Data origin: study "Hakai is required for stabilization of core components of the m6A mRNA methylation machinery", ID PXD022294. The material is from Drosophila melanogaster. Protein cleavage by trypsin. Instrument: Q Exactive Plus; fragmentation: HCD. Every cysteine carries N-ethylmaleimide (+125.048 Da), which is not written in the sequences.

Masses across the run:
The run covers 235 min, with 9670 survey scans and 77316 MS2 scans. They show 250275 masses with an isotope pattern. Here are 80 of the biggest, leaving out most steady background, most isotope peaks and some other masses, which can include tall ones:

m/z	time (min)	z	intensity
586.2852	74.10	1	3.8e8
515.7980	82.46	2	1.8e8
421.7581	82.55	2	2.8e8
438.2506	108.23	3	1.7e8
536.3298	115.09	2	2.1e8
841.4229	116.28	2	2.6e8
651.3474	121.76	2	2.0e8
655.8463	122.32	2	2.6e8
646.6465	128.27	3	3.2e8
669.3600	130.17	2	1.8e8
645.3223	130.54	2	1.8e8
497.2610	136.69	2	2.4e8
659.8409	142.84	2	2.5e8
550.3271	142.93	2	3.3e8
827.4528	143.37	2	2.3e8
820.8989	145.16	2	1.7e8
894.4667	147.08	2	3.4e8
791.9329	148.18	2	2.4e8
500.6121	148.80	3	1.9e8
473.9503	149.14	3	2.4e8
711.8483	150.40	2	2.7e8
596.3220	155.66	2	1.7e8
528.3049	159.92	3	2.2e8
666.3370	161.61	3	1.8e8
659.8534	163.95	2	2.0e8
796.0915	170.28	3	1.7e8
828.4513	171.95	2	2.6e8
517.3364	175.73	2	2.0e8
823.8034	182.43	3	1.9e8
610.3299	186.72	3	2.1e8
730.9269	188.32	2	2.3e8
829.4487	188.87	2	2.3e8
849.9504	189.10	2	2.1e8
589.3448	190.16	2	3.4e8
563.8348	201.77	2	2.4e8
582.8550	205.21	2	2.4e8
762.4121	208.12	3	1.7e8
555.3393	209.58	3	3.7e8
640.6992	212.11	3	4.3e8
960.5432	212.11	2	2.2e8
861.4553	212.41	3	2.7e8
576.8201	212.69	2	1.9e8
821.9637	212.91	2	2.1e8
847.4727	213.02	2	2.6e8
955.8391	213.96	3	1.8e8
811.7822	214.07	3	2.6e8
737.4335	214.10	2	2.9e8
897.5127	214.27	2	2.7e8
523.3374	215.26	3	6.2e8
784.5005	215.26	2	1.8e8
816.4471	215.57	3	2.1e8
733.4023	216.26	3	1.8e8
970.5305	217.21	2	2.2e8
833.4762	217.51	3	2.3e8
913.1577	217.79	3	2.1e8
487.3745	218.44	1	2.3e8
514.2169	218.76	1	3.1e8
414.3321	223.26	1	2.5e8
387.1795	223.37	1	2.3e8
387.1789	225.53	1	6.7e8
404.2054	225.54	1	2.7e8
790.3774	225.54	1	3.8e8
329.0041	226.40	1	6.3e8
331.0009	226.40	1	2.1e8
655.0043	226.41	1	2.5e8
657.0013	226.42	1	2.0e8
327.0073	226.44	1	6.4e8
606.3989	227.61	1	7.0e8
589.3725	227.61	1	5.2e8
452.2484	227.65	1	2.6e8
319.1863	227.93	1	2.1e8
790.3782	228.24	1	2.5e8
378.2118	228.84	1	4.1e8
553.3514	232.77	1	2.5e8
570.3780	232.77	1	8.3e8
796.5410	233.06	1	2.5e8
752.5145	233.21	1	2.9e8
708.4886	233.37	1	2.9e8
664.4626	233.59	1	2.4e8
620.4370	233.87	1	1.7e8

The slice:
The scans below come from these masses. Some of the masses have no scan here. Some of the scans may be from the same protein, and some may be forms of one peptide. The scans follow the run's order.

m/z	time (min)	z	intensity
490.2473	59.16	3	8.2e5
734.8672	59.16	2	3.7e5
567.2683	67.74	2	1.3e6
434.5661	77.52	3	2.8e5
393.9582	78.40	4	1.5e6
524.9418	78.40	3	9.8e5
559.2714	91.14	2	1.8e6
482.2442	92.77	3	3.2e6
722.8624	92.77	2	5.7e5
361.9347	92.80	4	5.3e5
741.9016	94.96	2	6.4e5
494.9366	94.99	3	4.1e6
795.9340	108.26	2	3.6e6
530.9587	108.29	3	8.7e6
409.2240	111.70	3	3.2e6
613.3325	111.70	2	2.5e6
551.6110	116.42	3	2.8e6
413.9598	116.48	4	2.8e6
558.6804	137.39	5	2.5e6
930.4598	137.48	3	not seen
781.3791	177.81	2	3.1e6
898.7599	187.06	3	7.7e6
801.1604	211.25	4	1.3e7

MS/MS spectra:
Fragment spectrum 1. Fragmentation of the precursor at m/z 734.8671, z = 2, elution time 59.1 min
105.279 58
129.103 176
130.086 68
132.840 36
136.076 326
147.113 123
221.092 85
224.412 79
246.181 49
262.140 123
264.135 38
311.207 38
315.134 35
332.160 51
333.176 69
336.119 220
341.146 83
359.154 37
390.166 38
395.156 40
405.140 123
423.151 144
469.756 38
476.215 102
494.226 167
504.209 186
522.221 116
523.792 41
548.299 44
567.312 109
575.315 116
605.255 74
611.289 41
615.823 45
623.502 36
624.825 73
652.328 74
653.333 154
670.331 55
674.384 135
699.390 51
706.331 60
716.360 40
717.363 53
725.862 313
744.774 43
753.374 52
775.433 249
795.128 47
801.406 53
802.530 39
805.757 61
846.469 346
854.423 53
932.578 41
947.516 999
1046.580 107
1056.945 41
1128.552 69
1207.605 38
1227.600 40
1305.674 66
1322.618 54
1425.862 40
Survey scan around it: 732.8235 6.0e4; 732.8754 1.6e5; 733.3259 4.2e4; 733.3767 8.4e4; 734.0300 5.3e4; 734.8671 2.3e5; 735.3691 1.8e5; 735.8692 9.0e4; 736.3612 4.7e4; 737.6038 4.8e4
Best match: YGDSVTATVNKADK (99%)
Peak annotations:
129.103 → y1-H2O
130.086 → y1-NH3
136.076 → imm(Y)
147.113 → y1
221.092 → b2
262.140 → y2
333.176 → y3
336.119 → b3
359.154 → GDSV internal
395.156 → a4
405.140 → b4-H2O
423.151 → b4
494.226 → a5
504.209 → b5-H2O
522.221 → b5
523.792 → y10 2+
567.312 → y11 2+
575.315 → y5
605.255 → b6-H2O
615.823 → y12-H2O 2+
624.825 → y12 2+
653.333 → y13 2+
674.384 → y6
725.862 → prec-H2O 2+
775.433 → y7
846.469 → y8
947.516 → y9
1046.580 → y10
1207.605 → b12
1305.674 → y13
1322.618 → b13

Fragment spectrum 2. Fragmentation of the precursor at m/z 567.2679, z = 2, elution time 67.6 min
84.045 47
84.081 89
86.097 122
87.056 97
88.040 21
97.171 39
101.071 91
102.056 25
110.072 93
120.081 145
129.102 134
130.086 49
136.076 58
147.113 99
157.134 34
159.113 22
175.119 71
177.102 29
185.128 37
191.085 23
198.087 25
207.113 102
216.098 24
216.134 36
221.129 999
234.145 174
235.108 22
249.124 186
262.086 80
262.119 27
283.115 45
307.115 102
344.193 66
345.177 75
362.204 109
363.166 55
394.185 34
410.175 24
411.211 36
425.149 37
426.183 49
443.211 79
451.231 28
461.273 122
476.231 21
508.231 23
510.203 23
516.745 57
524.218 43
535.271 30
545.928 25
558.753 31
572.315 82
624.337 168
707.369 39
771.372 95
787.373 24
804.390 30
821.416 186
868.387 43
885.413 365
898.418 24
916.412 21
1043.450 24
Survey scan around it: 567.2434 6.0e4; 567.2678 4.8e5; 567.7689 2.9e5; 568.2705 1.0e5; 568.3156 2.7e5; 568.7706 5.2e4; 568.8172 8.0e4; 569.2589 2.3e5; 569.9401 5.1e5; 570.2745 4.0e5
Best match: TFNM[+15.9949]YVQSK (99%)
Peak annotations:
84.045 → imm(Q-NH3)
84.081 → imm(K-NH3)
87.056 → imm(N)
101.071 → imm(Q)
120.081 → imm(F)
129.102 → y1-H2O
130.086 → y1-NH3
136.076 → imm(Y)
147.113 → y1
198.087 → QS-H2O internal
216.098 → QS internal
216.134 → y2-H2O
221.129 → a2
234.145 → y2
249.124 → b2
262.086 → NM[+15.9949] internal
262.119 → FN internal
344.193 → y3-H2O
345.177 → y3-NH3
362.204 → y3
363.166 → b3
410.175 → M[+15.9949]YV internal
411.211 → y7-CH4SO 2+
425.149 → NM[+15.9949]Y internal
443.211 → y7 2+
461.273 → y4
508.231 → y8-NH3 2+
510.203 → b4
516.745 → y8 2+
524.218 → NM[+15.9949]YV internal
535.271 → prec-CH4SO 2+
558.753 → prec-NH3 2+
624.337 → y5
707.369 → y6-CH4SO
771.372 → y6
821.416 → y7-CH4SO
868.387 → y7-NH3
885.413 → y7

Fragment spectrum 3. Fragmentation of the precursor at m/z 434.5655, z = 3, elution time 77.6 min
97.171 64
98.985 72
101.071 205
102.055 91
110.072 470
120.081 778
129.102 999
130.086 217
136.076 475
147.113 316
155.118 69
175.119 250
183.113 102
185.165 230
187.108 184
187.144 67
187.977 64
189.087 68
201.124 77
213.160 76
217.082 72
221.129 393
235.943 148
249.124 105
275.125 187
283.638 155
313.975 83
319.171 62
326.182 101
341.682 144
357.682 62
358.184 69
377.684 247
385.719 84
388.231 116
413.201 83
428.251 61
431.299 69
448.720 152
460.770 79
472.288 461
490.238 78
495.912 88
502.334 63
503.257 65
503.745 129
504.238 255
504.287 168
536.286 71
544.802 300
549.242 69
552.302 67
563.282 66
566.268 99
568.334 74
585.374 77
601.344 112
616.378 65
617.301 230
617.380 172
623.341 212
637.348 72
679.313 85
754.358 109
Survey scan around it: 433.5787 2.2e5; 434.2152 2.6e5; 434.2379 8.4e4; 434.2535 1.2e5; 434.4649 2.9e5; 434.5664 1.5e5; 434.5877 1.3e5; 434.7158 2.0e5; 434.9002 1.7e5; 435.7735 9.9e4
Best match: KAHNDIAEYLK (90%)
Peak annotations:
102.055 → imm(E)
110.072 → imm(H)
129.102 → y1-H2O
130.086 → y1-NH3
136.076 → imm(Y)
147.113 → y1
183.113 → b2-NH3
275.125 → b5-NH3 2+
283.638 → b5 2+
549.242 → b5-NH3
552.302 → y4
566.268 → b5
623.341 → y5

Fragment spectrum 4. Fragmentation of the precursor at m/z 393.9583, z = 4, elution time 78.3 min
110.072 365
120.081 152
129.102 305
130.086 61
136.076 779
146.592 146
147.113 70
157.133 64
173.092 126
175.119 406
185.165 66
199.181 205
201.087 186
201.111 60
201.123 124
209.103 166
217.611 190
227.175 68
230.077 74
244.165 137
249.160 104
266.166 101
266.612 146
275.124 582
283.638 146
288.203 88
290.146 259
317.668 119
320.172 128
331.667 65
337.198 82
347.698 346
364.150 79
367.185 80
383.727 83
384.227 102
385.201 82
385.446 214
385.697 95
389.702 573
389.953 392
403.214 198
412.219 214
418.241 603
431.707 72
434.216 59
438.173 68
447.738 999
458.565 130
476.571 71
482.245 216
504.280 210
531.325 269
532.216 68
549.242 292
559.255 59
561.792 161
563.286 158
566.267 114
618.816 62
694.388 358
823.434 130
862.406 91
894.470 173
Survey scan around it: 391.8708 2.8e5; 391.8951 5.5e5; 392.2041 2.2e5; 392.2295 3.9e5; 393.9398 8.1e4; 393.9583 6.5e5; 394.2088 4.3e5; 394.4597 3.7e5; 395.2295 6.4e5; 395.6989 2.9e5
Relative to scan 3, the neutral mass is about 271.13 Da heavier. The peaks in common include that scan's b5 and b5 2+. Shifted by that mass: scan 3's y1 to 418.241 (y3 here), y4 to 823.434 (y6 here), y5 to 894.470 (y7 here).
Best match: KAHNDIAEYLKDR (99%)
Peak annotations:
110.072 → imm(H)
136.076 → imm(Y)
173.092 → AE-CO internal
175.119 → y1
201.087 → AE internal
201.111 → y3-NH3 2+
209.103 → AH internal
217.611 → b4-NH3 2+
230.077 → ND internal
266.166 → y4 2+
275.124 → b5-NH3 2+
283.638 → b5 2+
290.146 → y2
320.172 → b3-NH3
331.667 → b6-NH3 2+
337.198 → b3
347.698 → y5 2+
364.150 → AEY internal
367.185 → b7-NH3 2+
389.702 → prec-NH3 4+
389.953 → prec-NH3 4+ 13C
403.214 → y6-H2O 2+
412.219 → y6 2+
418.241 → y3
431.707 → b8-NH3 2+
434.216 → b4-NH3
438.173 → AHND internal
447.738 → y7 2+
458.565 → y11 3+
482.245 → y12 3+
504.280 → y8 2+
531.325 → y4
549.242 → b5-NH3
561.792 → y9 2+
566.267 → b5
618.816 → y10 2+
694.388 → y5
823.434 → y6
862.406 → b8-NH3
894.470 → y7

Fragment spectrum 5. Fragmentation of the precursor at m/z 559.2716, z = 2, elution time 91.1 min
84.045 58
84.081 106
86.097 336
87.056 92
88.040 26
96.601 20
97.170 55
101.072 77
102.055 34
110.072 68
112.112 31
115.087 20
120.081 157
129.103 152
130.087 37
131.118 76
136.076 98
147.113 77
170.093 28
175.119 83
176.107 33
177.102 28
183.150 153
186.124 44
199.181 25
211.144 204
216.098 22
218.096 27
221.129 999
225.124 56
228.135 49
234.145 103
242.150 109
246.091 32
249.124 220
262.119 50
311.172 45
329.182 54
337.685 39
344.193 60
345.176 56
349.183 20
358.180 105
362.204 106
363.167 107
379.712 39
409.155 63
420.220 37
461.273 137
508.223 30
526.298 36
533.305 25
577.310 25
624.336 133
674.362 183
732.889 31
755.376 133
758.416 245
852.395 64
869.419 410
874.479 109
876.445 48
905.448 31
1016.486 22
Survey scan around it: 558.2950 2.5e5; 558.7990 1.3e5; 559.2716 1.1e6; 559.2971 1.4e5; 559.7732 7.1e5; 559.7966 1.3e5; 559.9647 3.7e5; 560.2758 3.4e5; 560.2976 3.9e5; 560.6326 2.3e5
Against scan 2, the neutral mass is about 15.99 Da lighter. The peaks in common include that scan's b2, b3, y1, y2, y3, y4 and y5. Shifted by that mass: that scan's y6 to 755.376, y7 to 869.419.
Best match: TFNMYVQSK (99%)
Peak annotations:
84.045 → imm(Q-NH3)
84.081 → imm(K-NH3)
87.056 → imm(N)
101.072 → imm(Q)
120.081 → imm(F)
129.103 → y1-H2O
130.087 → y1-NH3
136.076 → imm(Y)
147.113 → y1
216.098 → QS internal
218.096 → NM-CO internal
221.129 → a2
228.135 → VQ internal
234.145 → y2
246.091 → NM internal
249.124 → b2
262.119 → FN internal
344.193 → y3-H2O
345.176 → y3-NH3
362.204 → y3
363.167 → b3
409.155 → NMY internal
461.273 → y4
508.223 → NMYV internal
624.336 → y5
755.376 → y6
852.395 → y7-NH3
869.419 → y7
1016.486 → y8

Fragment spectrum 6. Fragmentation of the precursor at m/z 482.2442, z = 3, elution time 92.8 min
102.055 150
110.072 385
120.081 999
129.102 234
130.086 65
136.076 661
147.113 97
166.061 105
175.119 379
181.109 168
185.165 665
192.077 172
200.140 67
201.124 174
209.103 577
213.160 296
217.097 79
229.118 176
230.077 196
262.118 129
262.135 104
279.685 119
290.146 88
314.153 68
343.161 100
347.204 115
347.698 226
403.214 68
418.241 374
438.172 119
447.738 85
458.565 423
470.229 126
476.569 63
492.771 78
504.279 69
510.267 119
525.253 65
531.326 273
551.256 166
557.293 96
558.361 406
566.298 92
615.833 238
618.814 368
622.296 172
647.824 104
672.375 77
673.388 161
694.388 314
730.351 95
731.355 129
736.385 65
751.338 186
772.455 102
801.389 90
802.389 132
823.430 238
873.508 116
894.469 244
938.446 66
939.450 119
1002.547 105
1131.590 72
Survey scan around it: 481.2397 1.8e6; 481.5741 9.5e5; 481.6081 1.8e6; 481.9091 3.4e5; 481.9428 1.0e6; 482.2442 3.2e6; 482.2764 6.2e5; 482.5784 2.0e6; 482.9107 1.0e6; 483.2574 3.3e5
Compared with scan 4, the neutral mass is about 128.09 Da lighter. Recurring here: that scan's y5, y5 2+, y6, y7, y7 2+, y8 2+, y10 2+ and y11 3+. Shifted by that mass: scan 4's b3 to 209.103 (b2 here), b5 to 438.172 (b4 here).
Best match: AHNDIAEYLKDR (99%)
Peak annotations:
102.055 → imm(E)
110.072 → imm(H)
136.076 → imm(Y)
175.119 → y1
181.109 → a2
201.124 → DI-CO internal
209.103 → b2
229.118 → DI internal
230.077 → ND internal
290.146 → y2
343.161 → NDI internal
347.698 → y5 2+
403.214 → y6-H2O 2+
418.241 → y3
438.172 → b4
447.738 → y7 2+
458.565 → y11 3+
476.569 → prec-NH3 3+
504.279 → y8 2+
531.326 → y4
551.256 → b5
618.814 → y10 2+
622.296 → b6
694.388 → y5
751.338 → b7
823.430 → y6
894.469 → y7
Apparently also in the isolation window: VLVEETVDPSKVK (3+), giving y1 147.113, b2 213.160, y5 558.361, y6 673.388, y7 772.455, y8 873.508, y9 1002.547, y10 1131.590

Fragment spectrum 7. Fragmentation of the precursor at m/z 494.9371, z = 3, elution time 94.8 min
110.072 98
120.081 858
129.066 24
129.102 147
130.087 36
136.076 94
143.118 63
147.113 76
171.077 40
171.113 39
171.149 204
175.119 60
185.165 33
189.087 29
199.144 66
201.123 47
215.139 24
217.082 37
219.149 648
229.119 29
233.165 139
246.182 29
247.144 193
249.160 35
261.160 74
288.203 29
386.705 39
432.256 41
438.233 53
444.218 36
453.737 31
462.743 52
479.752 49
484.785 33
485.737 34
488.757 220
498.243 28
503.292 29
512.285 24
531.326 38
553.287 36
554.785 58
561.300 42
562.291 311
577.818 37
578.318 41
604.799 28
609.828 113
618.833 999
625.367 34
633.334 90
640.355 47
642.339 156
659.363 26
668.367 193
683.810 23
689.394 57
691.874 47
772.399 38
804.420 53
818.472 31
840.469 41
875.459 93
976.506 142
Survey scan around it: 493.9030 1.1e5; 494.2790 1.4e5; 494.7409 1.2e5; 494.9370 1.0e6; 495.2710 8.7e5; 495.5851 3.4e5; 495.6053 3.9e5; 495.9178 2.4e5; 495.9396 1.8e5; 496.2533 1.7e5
Best match: FVLFTADKEREK (99%)
Peak annotations:
120.081 → imm(F)
129.102 → y1-H2O
130.087 → y1-NH3
147.113 → y1
219.149 → a2
233.165 → LF-CO internal
247.144 → b2
261.160 → LF internal
432.256 → y3
438.233 → y7 2+
479.752 → y8-H2O 2+
488.757 → y8 2+
553.287 → y9-H2O 2+
561.300 → y4
562.291 → y9 2+
609.828 → y10-H2O 2+
618.833 → y10 2+
659.363 → y11-H2O 2+
668.367 → y11 2+
689.394 → y5
804.420 → y6
875.459 → y7
976.506 → y8

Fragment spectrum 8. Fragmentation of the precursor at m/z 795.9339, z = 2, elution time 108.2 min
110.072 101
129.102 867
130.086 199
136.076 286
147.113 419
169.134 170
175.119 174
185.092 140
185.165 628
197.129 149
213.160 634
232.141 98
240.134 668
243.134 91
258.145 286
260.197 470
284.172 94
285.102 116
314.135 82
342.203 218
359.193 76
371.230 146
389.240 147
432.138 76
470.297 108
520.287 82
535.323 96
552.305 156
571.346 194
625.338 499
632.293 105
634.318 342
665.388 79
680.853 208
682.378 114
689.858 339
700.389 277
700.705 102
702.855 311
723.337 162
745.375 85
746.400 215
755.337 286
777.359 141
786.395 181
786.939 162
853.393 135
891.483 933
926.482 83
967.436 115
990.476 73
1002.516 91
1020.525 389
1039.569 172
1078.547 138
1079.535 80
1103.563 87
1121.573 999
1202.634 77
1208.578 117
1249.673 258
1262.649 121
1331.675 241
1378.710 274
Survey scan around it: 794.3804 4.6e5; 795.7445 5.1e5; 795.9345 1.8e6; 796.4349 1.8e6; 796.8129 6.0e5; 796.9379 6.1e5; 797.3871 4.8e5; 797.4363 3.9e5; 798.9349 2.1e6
Best match: VLEKTEPELYEIK (99%)
Peak annotations:
129.102 → y1-H2O
130.086 → y1-NH3
136.076 → imm(Y)
147.113 → y1
185.165 → a2
213.160 → b2
240.134 → EK-H2O internal
243.134 → LE internal
258.145 → EK internal
260.197 → y2
342.203 → b3
359.193 → EKT internal
371.230 → y3-H2O
389.240 → y3
470.297 → b4
520.287 → b9 2+
552.305 → y4
571.346 → b5
625.338 → y10 2+
632.293 → PELYE internal
665.388 → y5
680.853 → y11-H2O 2+
682.378 → b6-H2O
689.858 → y11 2+
700.389 → b6
745.375 → PELYEI internal
746.400 → y12 2+
891.483 → y7
926.482 → b8
1002.516 → y8-H2O
1020.525 → y8
1039.569 → b9
1103.563 → y9-H2O
1121.573 → y9
1202.634 → b10
1249.673 → y10
1331.675 → b11
1378.710 → y11

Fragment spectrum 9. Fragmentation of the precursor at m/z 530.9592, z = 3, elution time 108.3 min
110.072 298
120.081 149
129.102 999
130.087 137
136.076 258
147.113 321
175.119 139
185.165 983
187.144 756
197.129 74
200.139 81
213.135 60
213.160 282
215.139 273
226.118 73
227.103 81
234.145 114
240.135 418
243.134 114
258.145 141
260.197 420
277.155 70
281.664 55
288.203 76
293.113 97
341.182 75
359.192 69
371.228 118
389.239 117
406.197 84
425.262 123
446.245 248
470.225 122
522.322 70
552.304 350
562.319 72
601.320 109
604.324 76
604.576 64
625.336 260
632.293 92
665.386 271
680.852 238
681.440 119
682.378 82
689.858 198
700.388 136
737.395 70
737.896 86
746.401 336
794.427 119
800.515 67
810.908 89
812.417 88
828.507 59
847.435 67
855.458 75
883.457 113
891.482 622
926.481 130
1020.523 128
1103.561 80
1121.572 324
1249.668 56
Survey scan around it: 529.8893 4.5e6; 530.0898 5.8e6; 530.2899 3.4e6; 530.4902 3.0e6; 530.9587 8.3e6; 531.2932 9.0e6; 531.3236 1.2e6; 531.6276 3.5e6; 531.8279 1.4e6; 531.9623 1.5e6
Same neutral mass as scan 8, at another charge and at about the same time. The peaks in common include that scan's y5, y7, y8, y9, y10, y10 2+, y11 2+ and y12 2+.
Best match: VLEKTEPELYEIK (99%)
Peak annotations:
129.102 → y1-H2O
130.087 → y1-NH3
136.076 → imm(Y)
147.113 → y1
185.165 → a2
213.160 → b2
227.103 → EP internal
240.135 → EK-H2O internal
243.134 → LE internal
258.145 → EK internal
260.197 → y2
277.155 → LY internal
293.113 → YE internal
341.182 → EKT-H2O internal
359.192 → EKT internal
371.228 → y3-H2O
389.239 → y3
406.197 → ELY internal
446.245 → y7 2+
552.304 → y4
625.336 → y10 2+
632.293 → PELYE internal
665.386 → y5
680.852 → y11-H2O 2+
682.378 → b6-H2O
689.858 → y11 2+
700.388 → b6
737.395 → y12-H2O 2+
737.896 → y12-H2O 2+ 13C
746.401 → y12 2+
794.427 → y6
891.482 → y7
926.481 → b8
1020.523 → y8
1103.561 → y9-H2O
1121.572 → y9
1249.668 → y10
Apparently also in the isolation window: TLELNKLTIKDEHNIASYHHIR (5+), giving y1 175.119, b2 215.139, y2 288.203, y3 425.262, y4 562.319, y6 812.417, y7 883.457

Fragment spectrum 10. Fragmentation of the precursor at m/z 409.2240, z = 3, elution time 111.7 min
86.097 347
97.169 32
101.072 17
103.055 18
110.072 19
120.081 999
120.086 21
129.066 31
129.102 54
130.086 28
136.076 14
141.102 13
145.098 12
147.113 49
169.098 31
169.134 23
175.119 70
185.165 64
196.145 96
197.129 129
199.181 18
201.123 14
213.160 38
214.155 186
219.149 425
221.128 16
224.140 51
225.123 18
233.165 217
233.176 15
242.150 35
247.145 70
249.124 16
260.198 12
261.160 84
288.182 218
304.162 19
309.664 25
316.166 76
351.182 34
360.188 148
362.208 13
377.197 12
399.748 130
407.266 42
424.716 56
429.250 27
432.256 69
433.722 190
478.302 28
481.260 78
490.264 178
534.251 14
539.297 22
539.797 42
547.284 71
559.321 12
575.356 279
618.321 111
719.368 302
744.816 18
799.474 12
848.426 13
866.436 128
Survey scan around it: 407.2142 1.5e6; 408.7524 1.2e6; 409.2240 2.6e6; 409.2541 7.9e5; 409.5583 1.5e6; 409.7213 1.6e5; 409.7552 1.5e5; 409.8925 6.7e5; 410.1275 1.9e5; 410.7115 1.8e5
Relative to scan 7, this peptide measures about 257.14 Da lighter. Recurring here: scan 7's b2. Shifted by that mass: that scan's y3 to 175.119 (y1 here), y4 to 304.162 (y2 here), y5 to 432.256 (y3 here), y6 to 547.284 (y4 here), y7 to 618.321 (y5 here).
Best match: FVLFTADKER (99%)
Peak annotations:
86.097 → imm(L/I)
120.081 → imm(F)
175.119 → y1
185.165 → VL-CO internal
213.160 → VL internal
219.149 → a2
221.128 → FT-CO internal
233.165 → LF-CO internal
247.145 → b2
249.124 → FT internal
261.160 → LF internal
304.162 → y2
309.664 → y5 2+
351.182 → y6-H2O 2+
360.188 → y6 2+
362.208 → LFT internal
424.716 → y7-H2O 2+
432.256 → y3
433.722 → y7 2+
481.260 → y8-H2O 2+
490.264 → y8 2+
539.797 → y9 2+
547.284 → y4
618.321 → y5
719.368 → y6
848.426 → y7-H2O
866.436 → y7

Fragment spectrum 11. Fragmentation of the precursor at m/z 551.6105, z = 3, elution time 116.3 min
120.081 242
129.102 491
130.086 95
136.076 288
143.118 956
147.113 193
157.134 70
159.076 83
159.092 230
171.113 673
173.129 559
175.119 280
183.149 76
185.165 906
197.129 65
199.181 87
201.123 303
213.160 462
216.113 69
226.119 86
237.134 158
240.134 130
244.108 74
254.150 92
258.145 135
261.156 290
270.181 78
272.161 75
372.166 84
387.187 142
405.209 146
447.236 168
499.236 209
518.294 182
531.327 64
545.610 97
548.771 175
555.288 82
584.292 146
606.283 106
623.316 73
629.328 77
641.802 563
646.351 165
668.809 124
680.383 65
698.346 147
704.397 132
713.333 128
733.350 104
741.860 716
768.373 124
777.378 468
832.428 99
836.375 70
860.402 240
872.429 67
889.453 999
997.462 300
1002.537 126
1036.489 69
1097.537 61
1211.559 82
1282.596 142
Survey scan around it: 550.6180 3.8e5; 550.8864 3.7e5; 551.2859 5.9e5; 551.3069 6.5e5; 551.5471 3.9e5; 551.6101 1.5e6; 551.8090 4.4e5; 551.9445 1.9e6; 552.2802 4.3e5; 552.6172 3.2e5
Best match: VASIADVHFEHWNK (99%)
Peak annotations:
120.081 → imm(F)
129.102 → y1-H2O
130.086 → y1-NH3
143.118 → a2
147.113 → y1
159.076 → AS internal
159.092 → imm(W)
171.113 → b2
173.129 → SI-CO internal
201.123 → SI internal
237.134 → VH internal
240.134 → b3-H2O
254.150 → ASI-H2O internal
258.145 → b3
261.156 → y2
272.161 → ASI internal
387.187 → SIAD internal
447.236 → y3
499.236 → y7 2+
545.610 → prec-H2O 3+
548.771 → y8 2+
584.292 → y4
606.283 → y9 2+
641.802 → y10 2+
698.346 → y11 2+
713.333 → y5
733.350 → y12-NH3 2+
741.860 → y12 2+
768.373 → y13-H2O 2+
777.378 → y13 2+
860.402 → y6
997.462 → y7
1211.559 → y9
1282.596 → y10

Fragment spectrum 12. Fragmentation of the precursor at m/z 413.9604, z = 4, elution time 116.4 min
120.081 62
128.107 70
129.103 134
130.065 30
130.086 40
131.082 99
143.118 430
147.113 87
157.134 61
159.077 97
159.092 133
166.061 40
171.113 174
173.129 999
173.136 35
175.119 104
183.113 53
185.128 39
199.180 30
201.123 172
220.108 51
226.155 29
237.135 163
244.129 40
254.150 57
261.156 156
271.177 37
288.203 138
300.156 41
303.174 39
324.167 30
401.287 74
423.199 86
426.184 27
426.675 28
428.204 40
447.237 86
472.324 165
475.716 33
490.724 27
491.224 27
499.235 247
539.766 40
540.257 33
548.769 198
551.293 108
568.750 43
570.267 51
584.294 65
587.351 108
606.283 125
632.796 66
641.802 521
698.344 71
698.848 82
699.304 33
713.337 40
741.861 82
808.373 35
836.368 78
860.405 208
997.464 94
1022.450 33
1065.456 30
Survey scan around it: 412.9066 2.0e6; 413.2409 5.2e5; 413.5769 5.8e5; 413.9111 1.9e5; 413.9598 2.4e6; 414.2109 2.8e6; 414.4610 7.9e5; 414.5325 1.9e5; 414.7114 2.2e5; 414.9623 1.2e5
Same neutral mass as scan 11, in a different charge state and at about the same time. Shared peaks include that scan's y6, y7, y7 2+, y8 2+, y9 2+, y10 2+, y11 2+ and y12 2+.
Best match: VASIADVHFEHWNK (99%)
Peak annotations:
120.081 → imm(F)
129.103 → y1-H2O
130.086 → y1-NH3
131.082 → y2 2+
143.118 → a2
147.113 → y1
157.134 → IA-CO internal
159.077 → AS internal
159.092 → imm(W)
171.113 → b2
173.129 → SI-CO internal
183.113 → SI-H2O internal
185.128 → IA internal
201.123 → SI internal
244.129 → y2-NH3
261.156 → y2
300.156 → IAD internal
423.199 → ADVH internal
428.204 → y10 3+
447.237 → y3
490.724 → y7-NH3 2+
491.224 → y7-NH3 2+ 13C
499.235 → y7 2+
539.766 → y8-H2O 2+
540.257 → y8-NH3 2+
548.769 → y8 2+
584.294 → y4
606.283 → y9 2+
632.796 → y10-H2O 2+
641.802 → y10 2+
698.344 → y11 2+
698.848 → y11 2+ 13C
713.337 → y5
741.861 → y12 2+
860.405 → y6
997.464 → y7
Apparently also in the isolation window: VHSLNVDAIIR (3+), giving y1 175.119, b2 237.135, y2 288.203, b3 324.167, y3 401.287, y4 472.324, b5 551.293, y5 587.351

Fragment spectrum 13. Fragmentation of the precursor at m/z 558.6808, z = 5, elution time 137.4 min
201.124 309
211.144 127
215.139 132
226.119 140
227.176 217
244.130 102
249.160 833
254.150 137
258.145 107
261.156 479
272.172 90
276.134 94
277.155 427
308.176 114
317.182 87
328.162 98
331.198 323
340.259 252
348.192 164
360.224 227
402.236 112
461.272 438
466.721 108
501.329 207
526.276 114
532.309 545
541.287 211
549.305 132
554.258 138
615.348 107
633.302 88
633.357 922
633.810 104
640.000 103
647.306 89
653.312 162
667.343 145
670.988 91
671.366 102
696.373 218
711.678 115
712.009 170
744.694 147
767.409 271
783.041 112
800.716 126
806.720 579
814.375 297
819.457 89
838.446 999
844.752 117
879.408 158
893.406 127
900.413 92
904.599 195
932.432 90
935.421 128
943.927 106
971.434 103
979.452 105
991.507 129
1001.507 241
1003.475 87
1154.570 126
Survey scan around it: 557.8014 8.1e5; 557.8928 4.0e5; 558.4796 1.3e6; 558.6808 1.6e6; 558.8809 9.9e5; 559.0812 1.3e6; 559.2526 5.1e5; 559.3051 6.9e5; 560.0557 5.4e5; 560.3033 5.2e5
Best match: VASIADVHFEHWNKYGDSVTATVNK as its M+1 isotope (98%)
Peak annotations:
244.130 → y2-NH3
258.145 → b3
261.156 → y2
308.176 → y6-H2O 2+
317.182 → y6 2+
360.224 → y3
461.272 → y4
532.309 → y5
615.348 → y6-H2O
633.357 → y6
711.678 → y18 3+
712.009 → y18 3+ 13C
744.694 → y19 3+
783.041 → y20 3+
806.720 → y21 3+
819.457 → y8
991.507 → y10
1154.570 → y11

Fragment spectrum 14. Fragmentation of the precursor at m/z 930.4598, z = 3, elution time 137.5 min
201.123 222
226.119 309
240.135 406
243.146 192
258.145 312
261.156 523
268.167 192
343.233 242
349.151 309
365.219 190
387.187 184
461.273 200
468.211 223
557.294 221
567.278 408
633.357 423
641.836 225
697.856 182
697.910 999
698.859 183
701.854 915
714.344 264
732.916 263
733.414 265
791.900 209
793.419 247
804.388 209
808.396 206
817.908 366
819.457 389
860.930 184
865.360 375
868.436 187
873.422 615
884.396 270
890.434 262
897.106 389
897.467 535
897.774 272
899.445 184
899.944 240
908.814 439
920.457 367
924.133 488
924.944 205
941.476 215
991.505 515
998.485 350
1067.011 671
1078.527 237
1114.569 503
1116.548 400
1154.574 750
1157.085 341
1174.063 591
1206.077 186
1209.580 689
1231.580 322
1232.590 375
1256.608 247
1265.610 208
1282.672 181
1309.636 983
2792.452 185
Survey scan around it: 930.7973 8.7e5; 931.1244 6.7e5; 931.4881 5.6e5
Best match: VASIADVHFEHWNKYGDSVTATVNK as its M+1 isotope (99%)
Peak annotations:
201.123 → SI internal
240.135 → b3-H2O
243.146 → y2-H2O
258.145 → b3
261.156 → y2
387.187 → SIAD internal
461.273 → y4
557.294 → b6
633.357 → y6
641.836 → y12 2+
698.859 → y13 2+
791.900 → y14 2+
793.419 → b8
817.908 → b14 2+
819.457 → y8
873.422 → y23 3+
890.434 → b15-H2O 2+
897.106 → y24 3+
899.445 → b15 2+
899.944 → b15 2+ 13C
924.133 → prec-H2O 3+
924.944 → y16 2+
991.505 → y10
998.485 → y17 2+
1067.011 → y18 2+
1078.527 → b19 2+
1116.548 → y19 2+
1154.574 → y11
1174.063 → y20 2+
1206.077 → b22-H2O 2+
1209.580 → y21 2+
1282.672 → y12
1309.636 → y23 2+

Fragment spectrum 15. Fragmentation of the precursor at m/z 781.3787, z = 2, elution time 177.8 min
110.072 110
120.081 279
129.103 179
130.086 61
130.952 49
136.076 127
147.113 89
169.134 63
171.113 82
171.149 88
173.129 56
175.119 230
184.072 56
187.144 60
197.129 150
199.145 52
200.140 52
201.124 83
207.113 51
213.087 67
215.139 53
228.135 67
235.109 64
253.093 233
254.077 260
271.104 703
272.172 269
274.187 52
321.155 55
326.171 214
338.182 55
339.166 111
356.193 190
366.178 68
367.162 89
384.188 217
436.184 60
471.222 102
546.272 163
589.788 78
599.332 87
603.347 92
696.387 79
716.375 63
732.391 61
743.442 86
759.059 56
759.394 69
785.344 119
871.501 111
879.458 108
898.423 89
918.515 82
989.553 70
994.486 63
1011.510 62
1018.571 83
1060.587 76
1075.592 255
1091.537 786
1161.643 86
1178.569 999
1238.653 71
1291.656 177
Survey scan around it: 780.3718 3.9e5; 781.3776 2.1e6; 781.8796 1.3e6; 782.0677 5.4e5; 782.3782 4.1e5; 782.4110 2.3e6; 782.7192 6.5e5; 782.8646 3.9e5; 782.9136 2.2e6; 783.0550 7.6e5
Best match: [+42.0106]-NNISPDFESVLER (35%)
Peak annotations:
120.081 → imm(F)
173.129 → IS-CO internal
175.119 → y1
200.140 → NI-CO internal
201.124 → IS internal
213.087 → PD internal
228.135 → NI internal
253.093 → b2-H2O
254.077 → b2-NH3
271.104 → b2
356.193 → a3
366.178 → b3-H2O
367.162 → b3-NH3
384.188 → b3
471.222 → b4
546.272 → y9 2+
589.788 → y10 2+
603.347 → y5
732.391 → y6
879.458 → y7
994.486 → y8
1091.537 → y9
1178.569 → y10
1291.656 → y11

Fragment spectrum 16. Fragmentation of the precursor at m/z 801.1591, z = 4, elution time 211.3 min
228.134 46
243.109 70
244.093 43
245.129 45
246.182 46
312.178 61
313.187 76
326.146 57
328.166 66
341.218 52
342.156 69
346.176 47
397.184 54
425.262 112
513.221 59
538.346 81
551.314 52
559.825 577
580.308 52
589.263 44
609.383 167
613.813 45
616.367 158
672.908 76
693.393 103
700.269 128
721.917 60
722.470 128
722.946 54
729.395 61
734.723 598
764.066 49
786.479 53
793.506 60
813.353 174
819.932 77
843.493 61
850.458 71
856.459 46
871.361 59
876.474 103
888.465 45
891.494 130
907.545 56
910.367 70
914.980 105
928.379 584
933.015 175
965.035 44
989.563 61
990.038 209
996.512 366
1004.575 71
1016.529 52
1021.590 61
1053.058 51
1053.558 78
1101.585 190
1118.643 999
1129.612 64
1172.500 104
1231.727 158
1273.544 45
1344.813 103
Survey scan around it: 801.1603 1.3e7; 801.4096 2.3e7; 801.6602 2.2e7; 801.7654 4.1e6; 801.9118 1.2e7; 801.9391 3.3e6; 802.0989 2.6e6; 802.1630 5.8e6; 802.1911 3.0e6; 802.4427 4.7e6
Best match: GHFQDDIDPFTNENGAVLLPNNALAILHR (99%)
Peak annotations:
228.134 → GAV internal
243.109 → NGA internal
244.093 → QD internal
245.129 → PF internal
312.178 → y2
326.146 → PNN internal
328.166 → PFT-H2O internal
341.218 → GAVL internal
342.156 → b3
346.176 → PFT internal
397.184 → PNNA internal
425.262 → y3
513.221 → b9 2+
538.346 → y4
551.314 → y10-NH3 2+
559.825 → y10 2+
589.263 → PFTNE internal
609.383 → y5
616.367 → y11 2+
672.908 → y12 2+
700.269 → b6
722.470 → y6
786.479 → y15 2+
793.506 → y7
813.353 → b7
843.493 → y16 2+
871.361 → b16-NH3 2+
907.545 → y8
910.367 → b8-H2O
928.379 → b8
965.035 → y18 2+
1021.590 → y9
1118.643 → y10
1172.500 → b10
1231.727 → y11
1273.544 → b11
1344.813 → y12

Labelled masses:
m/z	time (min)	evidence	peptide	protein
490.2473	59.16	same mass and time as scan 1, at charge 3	YGDSVTATVNKADK	Dcr-2
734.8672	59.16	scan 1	YGDSVTATVNKADK	Dcr-2
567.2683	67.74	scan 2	TFNM[+15.9949]YVQSK	Dcr-2
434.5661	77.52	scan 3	KAHNDIAEYLK	Dcr-2
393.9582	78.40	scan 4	KAHNDIAEYLKDR	Dcr-2
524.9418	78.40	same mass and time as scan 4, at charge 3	KAHNDIAEYLKDR	Dcr-2
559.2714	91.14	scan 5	TFNMYVQSK	Dcr-2
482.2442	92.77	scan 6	AHNDIAEYLKDR	Dcr-2
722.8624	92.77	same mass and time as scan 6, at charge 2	AHNDIAEYLKDR	Dcr-2
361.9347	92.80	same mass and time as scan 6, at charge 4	AHNDIAEYLKDR	Dcr-2
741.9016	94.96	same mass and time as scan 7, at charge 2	FVLFTADKEREK	Dcr-2
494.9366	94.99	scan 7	FVLFTADKEREK	Dcr-2
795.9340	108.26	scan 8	VLEKTEPELYEIK	Dcr-2
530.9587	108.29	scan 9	VLEKTEPELYEIK	Dcr-2
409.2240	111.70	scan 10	FVLFTADKER	Dcr-2
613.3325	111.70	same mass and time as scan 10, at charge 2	FVLFTADKER	Dcr-2
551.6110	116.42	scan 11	VASIADVHFEHWNK	Dcr-2
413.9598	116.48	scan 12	VASIADVHFEHWNK	Dcr-2
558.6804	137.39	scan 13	VASIADVHFEHWNKYGDSVTATVNK as its M+1 isotope	Dcr-2
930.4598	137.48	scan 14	VASIADVHFEHWNKYGDSVTATVNK as its M+1 isotope	Dcr-2
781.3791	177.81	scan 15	[+42.0106]-NNISPDFESVLER (only a guess)	Dcr-2, if the peptide is right
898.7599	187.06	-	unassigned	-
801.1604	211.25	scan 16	GHFQDDIDPFTNENGAVLLPNNALAILHR	Dcr-2

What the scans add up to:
- Scans 1, 2, 3, 4, 5, 6, 7, 8, 9, 10, 11, 12, 13, 14 and 16: 11 peptides of Endoribonuclease Dcr-2 (Dcr-2, A1ZAW0). These scans cover residues 484-492, 502-513, 523-577 and 672-699 of its 1722 residues. Scan 15 may belong here too.